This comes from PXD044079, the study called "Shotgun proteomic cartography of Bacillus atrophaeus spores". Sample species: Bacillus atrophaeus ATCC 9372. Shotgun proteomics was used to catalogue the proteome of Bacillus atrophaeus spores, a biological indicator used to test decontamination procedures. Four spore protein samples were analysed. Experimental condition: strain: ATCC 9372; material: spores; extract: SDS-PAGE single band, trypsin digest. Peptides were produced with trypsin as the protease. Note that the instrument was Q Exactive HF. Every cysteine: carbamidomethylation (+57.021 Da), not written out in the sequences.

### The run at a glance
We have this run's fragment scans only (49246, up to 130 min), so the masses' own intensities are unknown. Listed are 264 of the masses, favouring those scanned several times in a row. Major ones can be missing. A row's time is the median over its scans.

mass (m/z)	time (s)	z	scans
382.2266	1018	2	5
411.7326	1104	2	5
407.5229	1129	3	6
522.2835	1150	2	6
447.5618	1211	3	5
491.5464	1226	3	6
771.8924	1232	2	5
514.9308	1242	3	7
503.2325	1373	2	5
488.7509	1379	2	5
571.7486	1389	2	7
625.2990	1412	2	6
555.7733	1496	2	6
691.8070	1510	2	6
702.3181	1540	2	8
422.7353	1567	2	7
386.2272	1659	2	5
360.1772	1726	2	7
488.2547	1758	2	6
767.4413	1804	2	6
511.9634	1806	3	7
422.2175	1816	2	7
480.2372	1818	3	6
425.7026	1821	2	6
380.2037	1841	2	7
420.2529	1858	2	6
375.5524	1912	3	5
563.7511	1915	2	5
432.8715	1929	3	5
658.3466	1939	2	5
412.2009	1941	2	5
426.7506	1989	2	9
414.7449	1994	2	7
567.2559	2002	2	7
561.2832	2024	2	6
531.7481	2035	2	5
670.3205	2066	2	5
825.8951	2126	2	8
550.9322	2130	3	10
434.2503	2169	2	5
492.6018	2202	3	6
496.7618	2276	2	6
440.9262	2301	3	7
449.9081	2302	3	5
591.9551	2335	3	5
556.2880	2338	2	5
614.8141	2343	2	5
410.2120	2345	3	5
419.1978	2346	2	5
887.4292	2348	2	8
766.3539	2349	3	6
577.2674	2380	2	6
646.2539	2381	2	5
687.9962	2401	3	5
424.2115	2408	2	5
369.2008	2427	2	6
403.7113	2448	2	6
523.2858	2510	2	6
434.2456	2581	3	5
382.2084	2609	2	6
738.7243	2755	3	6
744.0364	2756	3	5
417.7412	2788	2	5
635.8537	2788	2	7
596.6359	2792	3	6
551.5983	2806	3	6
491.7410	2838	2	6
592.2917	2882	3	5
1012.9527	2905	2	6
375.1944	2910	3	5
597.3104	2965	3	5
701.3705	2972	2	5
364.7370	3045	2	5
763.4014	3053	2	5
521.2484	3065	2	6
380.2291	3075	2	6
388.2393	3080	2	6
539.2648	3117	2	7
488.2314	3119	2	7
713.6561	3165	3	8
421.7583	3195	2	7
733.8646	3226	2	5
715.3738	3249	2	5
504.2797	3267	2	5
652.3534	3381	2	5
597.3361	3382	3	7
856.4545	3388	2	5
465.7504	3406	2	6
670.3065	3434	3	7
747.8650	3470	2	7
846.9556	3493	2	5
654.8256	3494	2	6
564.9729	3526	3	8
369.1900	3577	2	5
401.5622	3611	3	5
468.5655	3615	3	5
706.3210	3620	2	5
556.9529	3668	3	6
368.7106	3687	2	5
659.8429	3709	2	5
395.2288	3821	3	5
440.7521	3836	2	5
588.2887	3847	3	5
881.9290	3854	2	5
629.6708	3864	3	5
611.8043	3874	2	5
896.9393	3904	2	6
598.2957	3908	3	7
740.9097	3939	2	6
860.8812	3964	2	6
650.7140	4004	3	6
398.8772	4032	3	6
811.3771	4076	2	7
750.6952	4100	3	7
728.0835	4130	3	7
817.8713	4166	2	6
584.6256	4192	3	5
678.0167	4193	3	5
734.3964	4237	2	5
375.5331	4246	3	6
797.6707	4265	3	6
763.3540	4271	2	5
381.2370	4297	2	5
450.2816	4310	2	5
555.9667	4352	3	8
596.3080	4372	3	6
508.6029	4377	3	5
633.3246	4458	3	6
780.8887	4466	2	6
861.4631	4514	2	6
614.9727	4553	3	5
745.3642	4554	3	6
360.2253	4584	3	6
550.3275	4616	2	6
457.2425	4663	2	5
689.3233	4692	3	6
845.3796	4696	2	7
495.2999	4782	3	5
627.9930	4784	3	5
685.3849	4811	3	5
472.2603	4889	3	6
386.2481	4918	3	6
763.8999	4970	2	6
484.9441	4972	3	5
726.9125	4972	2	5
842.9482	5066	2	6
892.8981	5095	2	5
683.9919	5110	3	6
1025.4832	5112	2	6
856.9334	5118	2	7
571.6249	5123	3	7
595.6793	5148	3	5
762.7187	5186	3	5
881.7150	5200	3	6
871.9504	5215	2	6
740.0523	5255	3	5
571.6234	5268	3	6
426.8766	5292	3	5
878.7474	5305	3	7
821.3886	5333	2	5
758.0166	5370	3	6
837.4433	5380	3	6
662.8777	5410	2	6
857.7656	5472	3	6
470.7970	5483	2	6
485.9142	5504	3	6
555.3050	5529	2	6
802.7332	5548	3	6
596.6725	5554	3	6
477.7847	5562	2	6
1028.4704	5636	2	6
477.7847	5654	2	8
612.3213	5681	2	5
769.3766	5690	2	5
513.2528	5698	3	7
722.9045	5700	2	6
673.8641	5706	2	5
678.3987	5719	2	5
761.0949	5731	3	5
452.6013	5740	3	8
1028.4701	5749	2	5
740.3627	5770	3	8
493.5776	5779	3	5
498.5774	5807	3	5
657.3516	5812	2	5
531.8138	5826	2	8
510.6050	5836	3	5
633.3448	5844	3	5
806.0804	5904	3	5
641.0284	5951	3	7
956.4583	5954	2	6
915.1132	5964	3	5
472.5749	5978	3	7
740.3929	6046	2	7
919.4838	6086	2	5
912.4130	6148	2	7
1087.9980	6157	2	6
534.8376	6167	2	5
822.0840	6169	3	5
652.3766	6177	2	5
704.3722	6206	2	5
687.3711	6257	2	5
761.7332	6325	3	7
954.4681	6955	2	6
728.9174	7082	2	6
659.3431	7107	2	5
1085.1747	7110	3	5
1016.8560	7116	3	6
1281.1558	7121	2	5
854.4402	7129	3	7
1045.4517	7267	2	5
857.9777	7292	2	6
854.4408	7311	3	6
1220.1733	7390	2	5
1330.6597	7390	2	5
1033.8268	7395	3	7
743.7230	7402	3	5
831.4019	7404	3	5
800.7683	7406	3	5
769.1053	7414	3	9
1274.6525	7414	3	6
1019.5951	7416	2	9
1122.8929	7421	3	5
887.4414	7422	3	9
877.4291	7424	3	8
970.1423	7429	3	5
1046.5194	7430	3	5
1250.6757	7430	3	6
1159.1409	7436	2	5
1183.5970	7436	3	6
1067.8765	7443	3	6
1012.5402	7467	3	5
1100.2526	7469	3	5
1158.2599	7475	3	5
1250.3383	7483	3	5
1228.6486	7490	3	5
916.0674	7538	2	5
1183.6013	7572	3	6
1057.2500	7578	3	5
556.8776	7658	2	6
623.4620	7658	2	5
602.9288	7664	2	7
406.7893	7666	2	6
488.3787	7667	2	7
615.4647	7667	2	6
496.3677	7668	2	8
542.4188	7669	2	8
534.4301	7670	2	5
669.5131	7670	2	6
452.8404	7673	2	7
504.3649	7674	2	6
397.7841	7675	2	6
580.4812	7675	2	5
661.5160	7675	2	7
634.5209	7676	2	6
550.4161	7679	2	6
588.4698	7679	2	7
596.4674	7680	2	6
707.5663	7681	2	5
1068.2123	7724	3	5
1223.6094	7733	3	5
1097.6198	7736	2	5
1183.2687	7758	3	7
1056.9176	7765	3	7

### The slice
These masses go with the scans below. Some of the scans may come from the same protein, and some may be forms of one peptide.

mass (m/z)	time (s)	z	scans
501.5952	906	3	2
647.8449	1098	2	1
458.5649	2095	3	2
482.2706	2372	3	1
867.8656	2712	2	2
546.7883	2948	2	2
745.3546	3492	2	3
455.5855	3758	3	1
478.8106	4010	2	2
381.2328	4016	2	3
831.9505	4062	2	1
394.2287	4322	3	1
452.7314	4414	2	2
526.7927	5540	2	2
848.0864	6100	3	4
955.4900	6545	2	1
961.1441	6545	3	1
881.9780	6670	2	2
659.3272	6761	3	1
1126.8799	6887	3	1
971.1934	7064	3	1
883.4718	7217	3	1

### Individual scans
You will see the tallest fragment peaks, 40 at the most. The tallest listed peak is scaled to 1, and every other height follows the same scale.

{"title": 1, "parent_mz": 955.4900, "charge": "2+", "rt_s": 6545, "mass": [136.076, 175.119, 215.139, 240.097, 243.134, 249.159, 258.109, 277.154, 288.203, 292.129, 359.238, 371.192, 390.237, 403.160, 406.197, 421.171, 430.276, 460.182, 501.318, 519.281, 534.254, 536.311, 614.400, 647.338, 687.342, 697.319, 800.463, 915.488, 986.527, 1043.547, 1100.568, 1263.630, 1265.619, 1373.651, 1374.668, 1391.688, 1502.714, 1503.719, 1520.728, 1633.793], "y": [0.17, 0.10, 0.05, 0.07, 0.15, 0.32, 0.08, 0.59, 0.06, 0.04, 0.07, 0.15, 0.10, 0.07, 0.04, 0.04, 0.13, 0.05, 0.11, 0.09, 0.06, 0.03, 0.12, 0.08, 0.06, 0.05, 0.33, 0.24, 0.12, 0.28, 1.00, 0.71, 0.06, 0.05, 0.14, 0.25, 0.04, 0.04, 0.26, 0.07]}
Interpreted peaks: 136.076 imm. Y | 175.119 y1 | 215.139 internal-IE-CO | 240.097 internal-EQ-H2O | 243.134 internal-IE | 249.159 a2 | 258.109 internal-EQ | 277.154 b2 | 288.203 y2 | 292.129 internal-QY | 359.238 y3 | 371.192 internal-IEQ | 390.237 b3 | 403.160 internal-EQY-H2O | 421.171 internal-EQY | 430.276 y4 | 501.318 y5 | 519.281 b4 | 534.254 internal-IEQY | 614.400 y6 | 647.338 b5 | 687.342 y14-H2O^2+ | 800.463 y8 | 915.488 y9 | 986.527 y10 | 1043.547 y11 | 1100.568 y12 | 1263.630 y13 | 1374.668 y14-NH3 | 1391.688 y14 | 1502.714 y15-H2O | 1503.719 y15-H2O M+1 | 1520.728 y15
Leading candidate: YLIEQYGGADGELAAALR
Confidence: confident
From: Component of the inner spore coat (BATR1942_01040, A0ABM5LTI7)

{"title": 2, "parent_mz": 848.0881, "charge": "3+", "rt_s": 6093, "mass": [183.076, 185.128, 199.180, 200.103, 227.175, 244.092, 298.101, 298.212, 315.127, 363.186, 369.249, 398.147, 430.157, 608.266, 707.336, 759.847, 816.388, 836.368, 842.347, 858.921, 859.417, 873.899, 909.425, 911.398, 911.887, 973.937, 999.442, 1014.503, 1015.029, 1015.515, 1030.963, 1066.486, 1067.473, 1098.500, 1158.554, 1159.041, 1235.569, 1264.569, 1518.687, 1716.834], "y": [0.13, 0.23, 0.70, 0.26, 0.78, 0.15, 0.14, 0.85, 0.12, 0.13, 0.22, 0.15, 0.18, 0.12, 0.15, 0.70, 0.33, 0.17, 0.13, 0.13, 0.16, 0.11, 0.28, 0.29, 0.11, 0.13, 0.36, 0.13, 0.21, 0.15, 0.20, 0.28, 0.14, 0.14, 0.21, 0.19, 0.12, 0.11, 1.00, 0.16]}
Interpreted peaks: 185.128 internal-LA | 199.180 a2 | 227.175 b2 | 244.092 internal-NE | 298.212 b3 | 315.127 internal-ANE | 363.186 y3 | 369.249 internal-LALA | 430.157 internal-NEAD | 608.266 y5 | 707.336 y6 | 759.847 y13^2+ | 816.388 y14^2+ | 836.368 y7 | 873.899 y15^2+ | 909.425 y16^2+ | 973.937 y17^2+ | 999.442 y8 | 1030.963 y18^2+ | 1066.486 y19^2+ | 1098.500 y9 | 1158.554 y21^2+ | 1235.569 y10 | 1518.687 y13
Leading candidate: ILALANEADIPADHVYEVNMSEK
Confidence: confident
From: Membrane metalloprotease (BATR1942_02755, A0ABM5LUM2)

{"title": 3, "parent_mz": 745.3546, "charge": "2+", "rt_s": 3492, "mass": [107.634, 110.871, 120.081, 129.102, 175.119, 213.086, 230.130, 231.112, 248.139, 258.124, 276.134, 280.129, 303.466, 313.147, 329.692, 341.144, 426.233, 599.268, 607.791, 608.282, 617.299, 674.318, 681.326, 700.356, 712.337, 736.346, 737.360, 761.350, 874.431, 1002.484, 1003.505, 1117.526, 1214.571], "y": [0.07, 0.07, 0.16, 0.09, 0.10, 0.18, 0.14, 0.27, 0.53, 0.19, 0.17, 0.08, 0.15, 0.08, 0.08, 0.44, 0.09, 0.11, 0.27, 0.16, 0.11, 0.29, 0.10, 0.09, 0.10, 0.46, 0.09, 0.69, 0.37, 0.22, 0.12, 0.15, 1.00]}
Interpreted peaks: 120.081 imm. F | 175.119 y1 | 213.086 internal-PD | 248.139 a2 | 258.124 b2-H2O | 276.134 b2 | 341.144 internal-PDQ | 599.268 y11-NH3^2+ | 607.791 y11^2+ | 617.299 y5 | 674.318 y6 | 681.326 y12^2+ | 712.337 b6-NH3 | 736.346 prec-H2O^2+ | 761.350 y7 | 874.431 y8 | 1002.484 y9 | 1117.526 y10 | 1214.571 y11
Leading candidate: QFPDQLSGGEQQR
Confidence: confident
From: Cell division ATP-binding protein FtsE (ftsE, A0ABM5M1H9)

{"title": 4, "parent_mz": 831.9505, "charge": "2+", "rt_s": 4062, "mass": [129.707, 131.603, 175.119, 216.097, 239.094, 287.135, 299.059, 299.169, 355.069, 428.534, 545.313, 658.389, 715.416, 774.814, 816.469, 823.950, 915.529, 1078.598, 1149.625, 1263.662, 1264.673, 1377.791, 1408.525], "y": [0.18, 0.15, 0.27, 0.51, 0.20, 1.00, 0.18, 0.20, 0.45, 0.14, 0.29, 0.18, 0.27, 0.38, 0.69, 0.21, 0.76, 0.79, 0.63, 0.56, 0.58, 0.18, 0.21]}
Interpreted peaks: 175.119 y1 | 216.097 b2 | 287.135 b3 | 299.169 internal-NAL | 545.313 y5 | 658.389 y6 | 715.416 y7 | 816.469 y8 | 915.529 y9 | 1078.598 y10 | 1149.625 y11 | 1263.662 y12 | 1264.673 y12 M+1
Leading candidate: TNALNAYVTGIGANKR
Confidence: confident
From: Membrane metalloprotease (BATR1942_02755, A0ABM5LUM2)

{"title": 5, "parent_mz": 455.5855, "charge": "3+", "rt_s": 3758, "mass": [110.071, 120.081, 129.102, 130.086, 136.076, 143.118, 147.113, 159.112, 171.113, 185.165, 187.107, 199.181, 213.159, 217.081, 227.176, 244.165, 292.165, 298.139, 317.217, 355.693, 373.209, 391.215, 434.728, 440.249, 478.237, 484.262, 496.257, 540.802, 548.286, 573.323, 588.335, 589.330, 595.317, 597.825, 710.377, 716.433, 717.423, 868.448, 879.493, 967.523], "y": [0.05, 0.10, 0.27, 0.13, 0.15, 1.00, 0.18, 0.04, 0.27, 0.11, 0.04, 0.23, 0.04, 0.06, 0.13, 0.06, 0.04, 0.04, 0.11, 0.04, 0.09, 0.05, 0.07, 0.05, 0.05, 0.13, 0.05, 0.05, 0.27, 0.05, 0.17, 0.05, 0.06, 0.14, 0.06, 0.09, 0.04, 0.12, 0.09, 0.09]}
Interpreted peaks: 129.102 y1-H2O | 130.086 y1-NH3 | 136.076 imm. Y | 143.118 a2 | 147.113 y1 | 159.112 y3^2+ | 171.113 b2 | 185.165 internal-LV-CO | 187.107 internal-VS | 213.159 internal-LV | 217.081 internal-SE | 292.165 internal-YK | 317.217 y3 | 440.249 y8^2+ | 496.257 y9-NH3^2+ | 548.286 y10^2+ | 588.335 y6 | 597.825 y11^2+ | 716.433 y7 | 879.493 y8
Leading candidate: GLVSEYKGVDGLK
Confidence: confident
From: serine-type D-Ala-D-Ala carboxypeptidase (BATR1942_18660, A0ABM5M3G3)
Looks chimeric with: AVLIVSAHSLPEK (3+, m/z 455.27): 373.209 y3 | 573.323 y5 | 868.448 y8 | 967.523 y9

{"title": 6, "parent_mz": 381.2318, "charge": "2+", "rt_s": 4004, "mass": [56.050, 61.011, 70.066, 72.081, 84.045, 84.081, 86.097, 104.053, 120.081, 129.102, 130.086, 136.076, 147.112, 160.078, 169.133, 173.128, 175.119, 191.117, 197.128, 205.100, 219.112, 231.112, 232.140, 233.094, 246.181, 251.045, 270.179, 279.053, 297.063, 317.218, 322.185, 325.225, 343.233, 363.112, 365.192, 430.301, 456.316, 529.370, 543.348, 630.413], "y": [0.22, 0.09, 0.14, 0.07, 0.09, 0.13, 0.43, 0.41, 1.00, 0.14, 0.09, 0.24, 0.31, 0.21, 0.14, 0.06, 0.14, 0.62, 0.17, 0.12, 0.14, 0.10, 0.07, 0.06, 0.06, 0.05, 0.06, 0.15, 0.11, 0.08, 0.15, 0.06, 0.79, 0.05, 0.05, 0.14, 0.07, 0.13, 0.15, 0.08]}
Interpreted peaks: 70.066 imm. P | 72.081 imm. V | 84.081 imm. K-NH3 | 86.097 imm. L/I | 120.081 imm. F | 129.102 y1-H2O | 130.086 y1-NH3 | 147.112 y1 | 169.133 internal-PV-CO | 191.117 a2 | 197.128 internal-PV | 219.112 b2 | 246.181 y2 | 325.225 y3-H2O | 343.233 y3 | 456.316 y4 | 543.348 y5
Leading candidate: AFSIPVK
Confidence: confident
From: serine-type D-Ala-D-Ala carboxypeptidase (BATR1942_18660, A0ABM5M3G3)
Looks chimeric with: MTVLGIK (2+, m/z 381.23): 233.094 b2 | 317.218 y3 | 430.301 y4 | 529.370 y5 | 630.413 y6

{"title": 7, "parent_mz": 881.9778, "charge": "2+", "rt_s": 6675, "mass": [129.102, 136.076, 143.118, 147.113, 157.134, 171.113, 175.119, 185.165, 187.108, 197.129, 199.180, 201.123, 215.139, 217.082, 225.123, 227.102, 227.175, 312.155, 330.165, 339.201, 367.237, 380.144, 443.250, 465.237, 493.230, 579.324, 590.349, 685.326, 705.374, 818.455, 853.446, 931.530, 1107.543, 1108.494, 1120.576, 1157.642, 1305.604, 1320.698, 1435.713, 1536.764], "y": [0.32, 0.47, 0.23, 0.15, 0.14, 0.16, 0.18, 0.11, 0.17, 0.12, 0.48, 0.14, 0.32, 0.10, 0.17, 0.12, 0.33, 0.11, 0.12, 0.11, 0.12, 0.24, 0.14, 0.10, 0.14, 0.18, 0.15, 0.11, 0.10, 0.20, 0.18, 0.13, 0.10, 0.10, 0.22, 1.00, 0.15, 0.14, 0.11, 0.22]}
Interpreted peaks: 129.102 y1-H2O | 136.076 imm. Y | 147.113 y1 | 197.129 internal-IT-H2O | 199.180 a2 | 201.123 y2-NH3 | 215.139 internal-IT | 217.082 internal-TD | 227.102 internal-PE | 227.175 b2 | 312.155 internal-ITD-H2O | 330.165 internal-ITD | 380.144 internal-TDY | 443.250 b4 | 493.230 internal-ITDY | 579.324 y11^2+ | 590.349 y6 | 705.374 y7 | 818.455 y8 | 931.530 y9 | 1157.642 y11 | 1320.698 y12 | 1435.713 y13 | 1536.764 y14
Leading candidate: LITDYPEILDTASIAK
Confidence: confident
From: serine-type D-Ala-D-Ala carboxypeptidase (BATR1942_18660, A0ABM5M3G3)

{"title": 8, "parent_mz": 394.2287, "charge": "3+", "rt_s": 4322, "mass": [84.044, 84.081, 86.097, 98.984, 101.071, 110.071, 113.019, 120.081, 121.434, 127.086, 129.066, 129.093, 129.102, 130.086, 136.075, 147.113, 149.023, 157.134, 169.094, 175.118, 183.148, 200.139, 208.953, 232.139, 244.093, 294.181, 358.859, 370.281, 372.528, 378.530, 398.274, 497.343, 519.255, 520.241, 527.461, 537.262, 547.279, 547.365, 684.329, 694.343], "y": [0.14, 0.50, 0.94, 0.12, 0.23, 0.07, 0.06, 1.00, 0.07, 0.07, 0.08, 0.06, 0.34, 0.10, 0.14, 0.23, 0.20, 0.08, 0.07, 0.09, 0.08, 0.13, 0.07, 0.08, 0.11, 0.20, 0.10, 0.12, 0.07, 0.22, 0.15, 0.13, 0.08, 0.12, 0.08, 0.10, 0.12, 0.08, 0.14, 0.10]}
Interpreted peaks: 84.044 imm. Q-NH3 | 84.081 imm. K-NH3 | 86.097 imm. L/I | 101.071 imm. Q | 120.081 imm. F | 129.102 y1-H2O | 130.086 y1-NH3 | 147.113 y1 | 244.093 internal-QD | 294.181 y2 | 370.281 a4 | 398.274 b4 | 497.343 b5 | 519.255 y4-H2O | 520.241 y4-NH3 | 537.262 y4 | 684.329 y5
Leading candidate: KIGVVFQDFK
Confidence: confident
From: Cell division ATP-binding protein FtsE (ftsE, A0ABM5M1H9)

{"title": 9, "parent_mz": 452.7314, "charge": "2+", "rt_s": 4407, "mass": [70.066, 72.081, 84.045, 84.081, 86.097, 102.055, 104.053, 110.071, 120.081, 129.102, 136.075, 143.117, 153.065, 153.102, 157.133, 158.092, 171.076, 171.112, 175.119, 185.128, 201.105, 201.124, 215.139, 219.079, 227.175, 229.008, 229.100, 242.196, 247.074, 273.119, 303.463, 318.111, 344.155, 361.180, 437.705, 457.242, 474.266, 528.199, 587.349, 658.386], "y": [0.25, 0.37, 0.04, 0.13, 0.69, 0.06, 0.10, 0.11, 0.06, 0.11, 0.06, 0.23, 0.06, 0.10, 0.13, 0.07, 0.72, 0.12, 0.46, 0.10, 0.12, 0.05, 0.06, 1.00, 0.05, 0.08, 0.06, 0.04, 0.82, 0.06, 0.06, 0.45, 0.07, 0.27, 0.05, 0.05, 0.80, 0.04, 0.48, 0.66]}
Interpreted peaks: 86.097 imm. L/I | 104.053 imm. M | 157.133 internal-AI-CO | 158.092 y1-NH3 | 175.119 y1 | 185.128 internal-AI | 219.079 a2 | 227.175 internal-IL | 247.074 b2 | 273.119 y2-NH3 | 318.111 b3 | 344.155 y3-NH3 | 361.180 y3 | 457.242 y4-NH3 | 474.266 y4 | 587.349 y5 | 658.386 y6
Leading candidate: DMAILADR
Confidence: confident
From: serine-type D-Ala-D-Ala carboxypeptidase (BATR1942_18660, A0ABM5M3G3)

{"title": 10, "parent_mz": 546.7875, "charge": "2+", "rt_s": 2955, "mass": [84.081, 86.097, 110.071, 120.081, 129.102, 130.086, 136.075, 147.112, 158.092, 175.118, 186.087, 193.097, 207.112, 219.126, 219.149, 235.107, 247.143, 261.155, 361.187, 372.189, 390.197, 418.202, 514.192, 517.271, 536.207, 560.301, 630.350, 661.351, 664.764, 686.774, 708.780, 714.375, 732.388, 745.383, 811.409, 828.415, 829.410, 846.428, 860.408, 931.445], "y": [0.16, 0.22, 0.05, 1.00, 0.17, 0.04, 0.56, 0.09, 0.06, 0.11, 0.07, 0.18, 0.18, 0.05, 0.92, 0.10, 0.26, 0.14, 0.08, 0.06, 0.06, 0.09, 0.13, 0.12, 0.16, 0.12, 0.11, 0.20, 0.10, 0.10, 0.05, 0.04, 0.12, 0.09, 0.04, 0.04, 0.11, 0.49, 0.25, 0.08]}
Interpreted peaks: 84.081 imm. K-NH3 | 86.097 imm. L/I | 120.081 imm. F | 129.102 y1-H2O | 130.086 y1-NH3 | 147.112 y1 | 158.092 internal-NA-CO | 186.087 internal-NA | 219.149 a2 | 247.143 b2 | 261.155 y2 | 361.187 b3 | 372.189 y3-H2O | 390.197 y3 | 560.301 y5 | 661.351 y6 | 714.375 y7-H2O | 732.388 y7 | 828.415 y8-H2O | 829.410 y8-NH3 | 846.428 y8
Leading candidate: FVNATGLENK
Confidence: confident
From: serine-type D-Ala-D-Ala carboxypeptidase (BATR1942_18660, A0ABM5M3G3)
Looks chimeric with: YADDIVQDR (2+, m/z 547.76): 175.118 y1 | 235.107 b2 | 418.202 y3 | 517.271 y4 | 630.350 y5 | 745.383 y6 | 860.408 y7 | 931.445 y8

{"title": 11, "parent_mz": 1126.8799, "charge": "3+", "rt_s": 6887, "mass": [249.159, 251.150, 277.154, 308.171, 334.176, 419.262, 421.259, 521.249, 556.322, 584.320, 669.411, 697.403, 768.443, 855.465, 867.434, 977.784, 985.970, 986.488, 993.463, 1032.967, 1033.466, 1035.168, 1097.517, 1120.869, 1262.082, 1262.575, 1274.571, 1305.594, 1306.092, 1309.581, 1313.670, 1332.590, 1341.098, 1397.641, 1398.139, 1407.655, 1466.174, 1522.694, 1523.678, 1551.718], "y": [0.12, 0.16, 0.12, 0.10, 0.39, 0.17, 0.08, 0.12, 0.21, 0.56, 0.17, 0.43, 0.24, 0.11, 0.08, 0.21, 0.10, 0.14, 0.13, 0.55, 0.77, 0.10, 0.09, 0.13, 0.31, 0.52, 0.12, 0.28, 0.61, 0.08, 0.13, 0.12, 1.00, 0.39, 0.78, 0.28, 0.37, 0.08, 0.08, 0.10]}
Interpreted peaks: no ion series assigned
Leading candidate: unknown

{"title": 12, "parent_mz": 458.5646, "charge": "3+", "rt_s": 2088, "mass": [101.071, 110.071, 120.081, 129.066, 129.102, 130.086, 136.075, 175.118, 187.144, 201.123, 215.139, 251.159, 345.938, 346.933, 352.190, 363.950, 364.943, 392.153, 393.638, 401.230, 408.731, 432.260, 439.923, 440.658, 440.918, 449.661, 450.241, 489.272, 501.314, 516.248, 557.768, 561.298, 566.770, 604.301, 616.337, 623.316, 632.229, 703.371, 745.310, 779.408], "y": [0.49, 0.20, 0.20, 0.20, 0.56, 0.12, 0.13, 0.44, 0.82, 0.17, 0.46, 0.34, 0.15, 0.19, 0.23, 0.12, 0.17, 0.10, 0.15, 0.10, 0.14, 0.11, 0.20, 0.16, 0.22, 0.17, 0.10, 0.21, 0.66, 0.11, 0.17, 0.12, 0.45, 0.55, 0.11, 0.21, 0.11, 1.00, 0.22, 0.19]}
Interpreted peaks: 101.071 a2 | 110.071 imm. H | 129.066 b2 | 136.075 imm. Y | 175.118 y1 | 251.159 y4^2+ | 501.314 y4 | 516.248 y8^2+ | 557.768 y9-H2O^2+ | 566.770 y9^2+ | 616.337 y5 | 623.316 y10^2+ | 779.408 y6
Leading candidate: GALTDHYDPTKR
Confidence: confident
From: Metal-dependent protease/peptidase (BATR1942_13490, A0ABM5M0E6)

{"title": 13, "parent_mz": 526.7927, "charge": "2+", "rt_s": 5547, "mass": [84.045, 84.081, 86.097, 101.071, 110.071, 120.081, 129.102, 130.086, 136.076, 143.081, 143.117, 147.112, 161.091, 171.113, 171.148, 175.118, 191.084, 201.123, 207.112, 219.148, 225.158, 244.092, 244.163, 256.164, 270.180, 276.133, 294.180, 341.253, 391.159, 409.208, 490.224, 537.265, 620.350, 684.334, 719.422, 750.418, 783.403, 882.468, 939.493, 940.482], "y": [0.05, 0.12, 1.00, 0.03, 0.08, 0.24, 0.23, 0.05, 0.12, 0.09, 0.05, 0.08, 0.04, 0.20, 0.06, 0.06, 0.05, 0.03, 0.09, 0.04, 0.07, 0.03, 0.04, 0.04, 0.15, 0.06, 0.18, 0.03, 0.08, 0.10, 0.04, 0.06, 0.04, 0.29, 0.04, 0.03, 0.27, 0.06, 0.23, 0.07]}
Compared with scan 8, this peptide measures about 128.09 Da lighter. Shared peaks include that scan's y1, y2, y4 and y5. Moved by the same mass: scan 8's b4 to 270.180 (b3 here).
Interpreted peaks: 84.045 imm. Q-NH3 | 84.081 imm. K-NH3 | 86.097 imm. L/I | 101.071 imm. Q | 120.081 imm. F | 129.102 y1-H2O | 130.086 y1-NH3 | 143.117 a2 | 147.112 y1 | 171.113 b2 | 244.092 internal-QD | 256.164 internal-GVV | 270.180 b3 | 276.133 internal-FQ | 294.180 y2 | 391.159 internal-FQD | 409.208 y3 | 537.265 y4 | 684.334 y5 | 783.403 y6 | 882.468 y7 | 939.493 y8
Leading candidate: IGVVFQDFK
Confidence: confident
From: Cell division ATP-binding protein FtsE (ftsE, A0ABM5M1H9)

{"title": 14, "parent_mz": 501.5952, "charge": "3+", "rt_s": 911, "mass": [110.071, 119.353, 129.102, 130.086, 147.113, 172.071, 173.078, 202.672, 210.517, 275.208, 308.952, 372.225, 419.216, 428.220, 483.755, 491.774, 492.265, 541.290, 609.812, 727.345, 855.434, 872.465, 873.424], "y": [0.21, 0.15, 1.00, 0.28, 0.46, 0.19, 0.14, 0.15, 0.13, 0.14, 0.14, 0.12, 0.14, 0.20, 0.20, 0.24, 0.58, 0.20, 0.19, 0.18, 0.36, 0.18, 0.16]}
Interpreted peaks: 110.071 imm. H | 129.102 y1-H2O | 130.086 y1-NH3 | 147.113 y1 | 172.071 b2 | 275.208 y2 | 541.290 y9^2+ | 609.812 y10^2+
Leading candidate: GNIHTGRFDETKK
Confidence: fairly confident
From: serine-type D-Ala-D-Ala carboxypeptidase (BATR1942_18660, A0ABM5M3G3)

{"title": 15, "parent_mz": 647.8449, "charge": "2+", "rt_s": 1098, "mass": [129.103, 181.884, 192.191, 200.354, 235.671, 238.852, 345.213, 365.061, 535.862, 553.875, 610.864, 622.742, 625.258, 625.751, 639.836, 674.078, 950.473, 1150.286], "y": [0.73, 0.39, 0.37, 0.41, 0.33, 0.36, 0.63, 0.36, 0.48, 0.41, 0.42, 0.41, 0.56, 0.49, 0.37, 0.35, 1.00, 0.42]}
Interpreted peaks: 129.103 y1-H2O | 345.213 y3 | 950.473 b7
Leading candidate: MIYREEKPTK
Confidence: tentative
From: Cell division ATP-binding protein FtsE (ftsE, A0ABM5M1H9), if the peptide is right

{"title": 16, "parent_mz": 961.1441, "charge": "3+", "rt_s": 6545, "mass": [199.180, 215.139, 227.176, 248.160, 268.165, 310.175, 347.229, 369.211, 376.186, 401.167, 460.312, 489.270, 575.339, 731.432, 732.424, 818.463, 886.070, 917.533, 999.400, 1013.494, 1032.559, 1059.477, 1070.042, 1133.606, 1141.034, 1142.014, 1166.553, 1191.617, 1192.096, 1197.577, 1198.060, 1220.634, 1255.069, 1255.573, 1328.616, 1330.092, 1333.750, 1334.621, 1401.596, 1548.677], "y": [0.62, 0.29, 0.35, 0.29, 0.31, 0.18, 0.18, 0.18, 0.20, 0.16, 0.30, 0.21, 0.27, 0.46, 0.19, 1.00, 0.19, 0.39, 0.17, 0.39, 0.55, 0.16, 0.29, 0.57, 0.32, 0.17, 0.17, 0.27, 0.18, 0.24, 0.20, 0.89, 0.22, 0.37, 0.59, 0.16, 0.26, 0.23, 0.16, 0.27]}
Interpreted peaks: 215.139 b2 | 248.160 y2 | 268.165 b3-H2O | 347.229 y3 | 369.211 b4-H2O | 460.312 y4 | 575.339 y5 | 731.432 y7 | 818.463 y8 | 917.533 y9 | 1032.559 y10 | 1133.606 y11 | 1166.553 y22^2+ | 1220.634 y12 | 1548.677 b14
Leading candidate: LTATYTGDDKDYGFLSTDVSGVDLVTK
Confidence: fairly confident
From: serine-type D-Ala-D-Ala carboxypeptidase (BATR1942_18660, A0ABM5M3G3)

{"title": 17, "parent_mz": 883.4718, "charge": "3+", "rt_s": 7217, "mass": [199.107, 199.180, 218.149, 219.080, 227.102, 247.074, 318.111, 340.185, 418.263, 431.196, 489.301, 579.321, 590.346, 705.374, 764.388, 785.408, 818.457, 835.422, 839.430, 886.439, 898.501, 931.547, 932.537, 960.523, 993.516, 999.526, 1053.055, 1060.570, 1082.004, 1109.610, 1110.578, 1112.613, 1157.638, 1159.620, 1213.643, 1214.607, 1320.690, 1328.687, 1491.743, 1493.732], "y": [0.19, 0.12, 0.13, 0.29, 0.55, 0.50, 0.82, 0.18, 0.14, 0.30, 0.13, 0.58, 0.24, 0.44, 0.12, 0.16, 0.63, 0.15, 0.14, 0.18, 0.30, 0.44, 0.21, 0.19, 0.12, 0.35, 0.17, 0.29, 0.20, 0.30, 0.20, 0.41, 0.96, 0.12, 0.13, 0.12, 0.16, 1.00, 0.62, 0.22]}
Compared with scan 7, this peptide measures about 885.45 Da heavier. The peaks in common include that scan's y6, y7, y8, y9, y11, y11^2+ and y12. Shifted by that mass: that scan's b2 to 1112.613 (b10 here), b4 to 1328.687 (b12 here).
Interpreted peaks: 199.107 internal-PE-CO | 218.149 y2 | 219.080 a2 | 227.102 internal-PE | 247.074 b2 | 318.111 b3 | 340.185 internal-PEI | 418.263 y4 | 431.196 b4 | 489.301 y5 | 579.321 y11^2+ | 590.346 y6 | 705.374 y7 | 818.457 y8 | 886.439 b8 | 931.547 y9 | 999.526 b9 | 1053.055 y19^2+ | 1060.570 y10 | 1109.610 y20^2+ | 1112.613 b10 | 1157.638 y11 | 1213.643 b11 | 1320.690 y12 | 1328.687 b12 | 1491.743 b13
Leading candidate: DMAILADRLITDYPEILDTASIAK
Confidence: fairly confident
From: serine-type D-Ala-D-Ala carboxypeptidase (BATR1942_18660, A0ABM5M3G3)

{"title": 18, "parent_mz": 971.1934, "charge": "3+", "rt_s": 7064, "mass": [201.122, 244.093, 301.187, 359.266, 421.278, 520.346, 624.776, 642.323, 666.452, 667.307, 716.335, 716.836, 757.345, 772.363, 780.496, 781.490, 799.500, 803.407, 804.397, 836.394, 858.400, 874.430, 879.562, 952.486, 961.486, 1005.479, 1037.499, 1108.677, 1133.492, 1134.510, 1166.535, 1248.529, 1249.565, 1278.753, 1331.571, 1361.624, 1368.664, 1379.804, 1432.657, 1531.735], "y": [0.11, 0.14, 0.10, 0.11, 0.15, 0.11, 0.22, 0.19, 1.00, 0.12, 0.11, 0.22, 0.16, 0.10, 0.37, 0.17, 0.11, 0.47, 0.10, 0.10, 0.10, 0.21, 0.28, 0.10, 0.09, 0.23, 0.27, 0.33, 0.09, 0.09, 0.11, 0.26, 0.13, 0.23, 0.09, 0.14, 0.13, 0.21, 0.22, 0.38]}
Interpreted peaks: 201.122 internal-VT | 244.093 internal-QD | 359.266 y3 | 421.278 internal-PPLL | 520.346 internal-PPLLV | 624.776 b11^2+ | 642.323 b6 | 666.452 y6 | 716.836 b13^2+ | 757.345 b7 | 780.496 y7 | 836.394 b16-H2O^2+ | 858.400 b8 | 879.562 y8 | 952.486 b18^2+ | 1005.479 b9 | 1108.677 y10 | 1248.529 b11 | 1278.753 y12 | 1361.624 b12 | 1379.804 y13 | 1432.657 b13 | 1531.735 b14
Leading candidate: DREAAVDTFQDLAVTGLTQVNPPLLVK selected as M+1
Confidence: confident
From: Membrane metalloprotease (BATR1942_02755, A0ABM5LUM2)

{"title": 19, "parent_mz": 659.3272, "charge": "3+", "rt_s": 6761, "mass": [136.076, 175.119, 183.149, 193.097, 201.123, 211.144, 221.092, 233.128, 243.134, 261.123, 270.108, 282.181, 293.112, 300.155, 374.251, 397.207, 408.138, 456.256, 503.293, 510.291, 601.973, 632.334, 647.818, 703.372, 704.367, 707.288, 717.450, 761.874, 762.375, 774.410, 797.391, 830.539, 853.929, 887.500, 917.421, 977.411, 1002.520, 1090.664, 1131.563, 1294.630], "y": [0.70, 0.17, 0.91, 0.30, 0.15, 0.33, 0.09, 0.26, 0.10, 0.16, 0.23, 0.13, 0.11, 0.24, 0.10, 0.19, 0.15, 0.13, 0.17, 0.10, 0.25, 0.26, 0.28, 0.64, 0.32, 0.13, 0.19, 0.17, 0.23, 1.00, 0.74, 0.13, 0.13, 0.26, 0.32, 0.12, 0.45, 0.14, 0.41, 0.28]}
Interpreted peaks: 136.076 imm. Y | 175.119 y1 | 183.149 internal-PI-CO | 211.144 internal-PI | 270.108 b3 | 282.181 internal-PIA | 293.112 internal-YE | 300.155 internal-IAD | 374.251 y3 | 397.207 internal-DPIA | 408.138 internal-YED | 503.293 y4 | 510.291 internal-PIADL | 601.973 y16^3+ | 632.334 y5 | 647.818 y11^2+ | 703.372 y6 | 761.874 y13^2+ | 762.375 y13^2+ M+1 | 774.410 y7 | 797.391 y14^2+ | 853.929 y15^2+ | 887.500 y8 | 1002.520 y9 | 1131.563 y10 | 1294.630 y11
Leading candidate: GDPIADLYEDIAAEEKAR
Confidence: confident
From: Component of the inner spore coat (BATR1942_01040, A0ABM5LTI7)

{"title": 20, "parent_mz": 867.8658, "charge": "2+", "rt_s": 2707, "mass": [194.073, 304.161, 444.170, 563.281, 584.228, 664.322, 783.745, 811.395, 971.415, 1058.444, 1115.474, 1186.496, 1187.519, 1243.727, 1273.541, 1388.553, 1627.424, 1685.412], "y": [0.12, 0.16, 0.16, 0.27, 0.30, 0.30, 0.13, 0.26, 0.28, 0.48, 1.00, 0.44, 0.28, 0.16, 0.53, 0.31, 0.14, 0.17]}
Interpreted peaks: 304.161 y2 | 444.170 b5-H2O | 563.281 y5 | 664.322 y6 | 811.395 y7 | 971.415 y8 | 1058.444 y9 | 1115.474 y10 | 1186.496 y11 | 1273.541 y12 | 1388.553 y13
Leading candidate: TGSTDSAGSCFTSTAER
Confidence: confident
From: serine-type D-Ala-D-Ala carboxypeptidase (BATR1942_18660, A0ABM5M3G3)

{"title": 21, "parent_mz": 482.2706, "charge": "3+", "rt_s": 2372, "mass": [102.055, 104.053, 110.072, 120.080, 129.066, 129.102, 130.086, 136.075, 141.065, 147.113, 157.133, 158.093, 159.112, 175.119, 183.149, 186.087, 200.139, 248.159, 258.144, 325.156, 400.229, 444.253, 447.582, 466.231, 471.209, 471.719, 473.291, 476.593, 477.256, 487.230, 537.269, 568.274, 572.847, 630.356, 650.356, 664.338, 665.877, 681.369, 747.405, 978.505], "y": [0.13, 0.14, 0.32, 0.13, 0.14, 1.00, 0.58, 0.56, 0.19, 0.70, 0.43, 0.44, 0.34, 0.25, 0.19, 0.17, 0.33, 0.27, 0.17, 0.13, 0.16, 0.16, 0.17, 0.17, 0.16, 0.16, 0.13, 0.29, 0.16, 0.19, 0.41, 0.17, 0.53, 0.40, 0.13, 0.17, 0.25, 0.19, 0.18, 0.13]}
Interpreted peaks: 104.053 imm. M | 129.102 y1-H2O | 130.086 y1-NH3 | 147.113 y1 | 158.093 a2 | 186.087 b2 | 248.159 y2 | 400.229 internal-DKR | 444.253 y12^3+ | 466.231 y4 | 476.593 prec-NH3^3+ | 537.269 y5 | 572.847 y10^2+ | 630.356 y11^2+ | 650.356 y6 | 665.877 y12^2+ | 681.369 b6-NH3 | 747.405 y7
Leading candidate: NADKRLPIASMTK
Confidence: confident
From: serine-type D-Ala-D-Ala carboxypeptidase (BATR1942_18660, A0ABM5M3G3)

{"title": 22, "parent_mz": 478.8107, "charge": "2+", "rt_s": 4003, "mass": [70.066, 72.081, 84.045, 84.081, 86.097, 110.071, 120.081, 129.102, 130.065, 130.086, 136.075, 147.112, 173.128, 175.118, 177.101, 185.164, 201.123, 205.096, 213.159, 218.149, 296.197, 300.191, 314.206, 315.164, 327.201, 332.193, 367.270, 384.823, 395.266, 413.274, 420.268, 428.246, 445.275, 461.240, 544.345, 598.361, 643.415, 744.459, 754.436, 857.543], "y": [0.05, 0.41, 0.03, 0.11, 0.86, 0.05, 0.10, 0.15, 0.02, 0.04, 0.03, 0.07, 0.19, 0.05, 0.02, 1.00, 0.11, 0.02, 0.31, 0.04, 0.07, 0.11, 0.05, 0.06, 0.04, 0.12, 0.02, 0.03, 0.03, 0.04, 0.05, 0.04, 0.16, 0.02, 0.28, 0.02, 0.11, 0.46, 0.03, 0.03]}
Interpreted peaks: 72.081 imm. V | 84.081 imm. K-NH3 | 86.097 imm. L/I | 129.102 y1-H2O | 130.086 y1-NH3 | 147.112 y1 | 185.164 a2 | 201.123 y2-NH3 | 213.159 b2 | 218.149 y2 | 296.197 b3-H2O | 300.191 internal-TVV | 314.206 b3 | 315.164 y3-NH3 | 327.201 internal-VLN | 332.193 y3 | 395.266 b4-H2O | 413.274 b4 | 420.268 y8-H2O^2+ | 428.246 y4-NH3 | 445.275 y4 | 544.345 y5 | 643.415 y6 | 744.459 y7 | 857.543 y8
Leading candidate: VITVVLNAK
Confidence: confident
From: serine-type D-Ala-D-Ala carboxypeptidase (BATR1942_18660, A0ABM5M3G3)

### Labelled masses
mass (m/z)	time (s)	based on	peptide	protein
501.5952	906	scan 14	GNIHTGRFDETKK	serine-type D-Ala-D-Ala carboxypeptidase (A0ABM5M3G3)
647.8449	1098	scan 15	MIYREEKPTK (uncertain)	ftsE, if the peptide is right
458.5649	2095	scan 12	GALTDHYDPTKR	Metal-dependent protease/peptidase (A0ABM5M0E6)
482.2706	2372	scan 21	NADKRLPIASMTK	serine-type D-Ala-D-Ala carboxypeptidase (A0ABM5M3G3)
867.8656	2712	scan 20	TGSTDSAGSCFTSTAER	serine-type D-Ala-D-Ala carboxypeptidase (A0ABM5M3G3)
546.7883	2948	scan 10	FVNATGLENK	serine-type D-Ala-D-Ala carboxypeptidase (A0ABM5M3G3)
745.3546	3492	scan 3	QFPDQLSGGEQQR	ftsE
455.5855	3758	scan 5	GLVSEYKGVDGLK	serine-type D-Ala-D-Ala carboxypeptidase (A0ABM5M3G3)
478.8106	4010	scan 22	VITVVLNAK	serine-type D-Ala-D-Ala carboxypeptidase (A0ABM5M3G3)
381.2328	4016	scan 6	AFSIPVK	serine-type D-Ala-D-Ala carboxypeptidase (A0ABM5M3G3)
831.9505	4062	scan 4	TNALNAYVTGIGANKR	Membrane metalloprotease (A0ABM5LUM2)
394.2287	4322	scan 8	KIGVVFQDFK	ftsE
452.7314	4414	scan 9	DMAILADR	serine-type D-Ala-D-Ala carboxypeptidase (A0ABM5M3G3)
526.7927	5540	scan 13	IGVVFQDFK	ftsE
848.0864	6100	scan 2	ILALANEADIPADHVYEVNMSEK	Membrane metalloprotease (A0ABM5LUM2)
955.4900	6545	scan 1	YLIEQYGGADGELAAALR	Component of the inner spore coat (A0ABM5LTI7)
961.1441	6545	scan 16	LTATYTGDDKDYGFLSTDVSGVDLVTK	serine-type D-Ala-D-Ala carboxypeptidase (A0ABM5M3G3)
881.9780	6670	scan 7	LITDYPEILDTASIAK	serine-type D-Ala-D-Ala carboxypeptidase (A0ABM5M3G3)
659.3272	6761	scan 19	GDPIADLYEDIAAEEKAR	Component of the inner spore coat (A0ABM5LTI7)
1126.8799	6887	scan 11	unknown	-
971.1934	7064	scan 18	DREAAVDTFQDLAVTGLTQVNPPLLVK selected as M+1	Membrane metalloprotease (A0ABM5LUM2)
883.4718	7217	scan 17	DMAILADRLITDYPEILDTASIAK	serine-type D-Ala-D-Ala carboxypeptidase (A0ABM5M3G3)

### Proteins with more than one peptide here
- Scans 1 and 19: 2 peptides of Component of the inner spore coat (BATR1942_01040, A0ABM5LTI7). These scans cover residues 24-41 and 122-139 of its 189 residues.
- Scans 2, 4 and 18: 3 peptides of Membrane metalloprotease (BATR1942_02755, A0ABM5LUM2). These scans cover residues 217-255 and 370-396 of its 430 residues.
- Scans 3, 8 and 13: 3 peptides of Cell division ATP-binding protein FtsE (ftsE, A0ABM5M1H9). These scans cover residues 80-89 and 133-145 of its 228 residues. Scan 15 may belong here too.
- Scans 5, 6, 7, 9, 10, 14, 16, 17, 20, 21 and 22: 11 peptides of serine-type D-Ala-D-Ala carboxypeptidase (BATR1942_18660, A0ABM5M3G3). These scans cover residues 58-70, 168-177, 199-222, 244-273, 278-299, 343-349 and 380-406 of its 441 residues.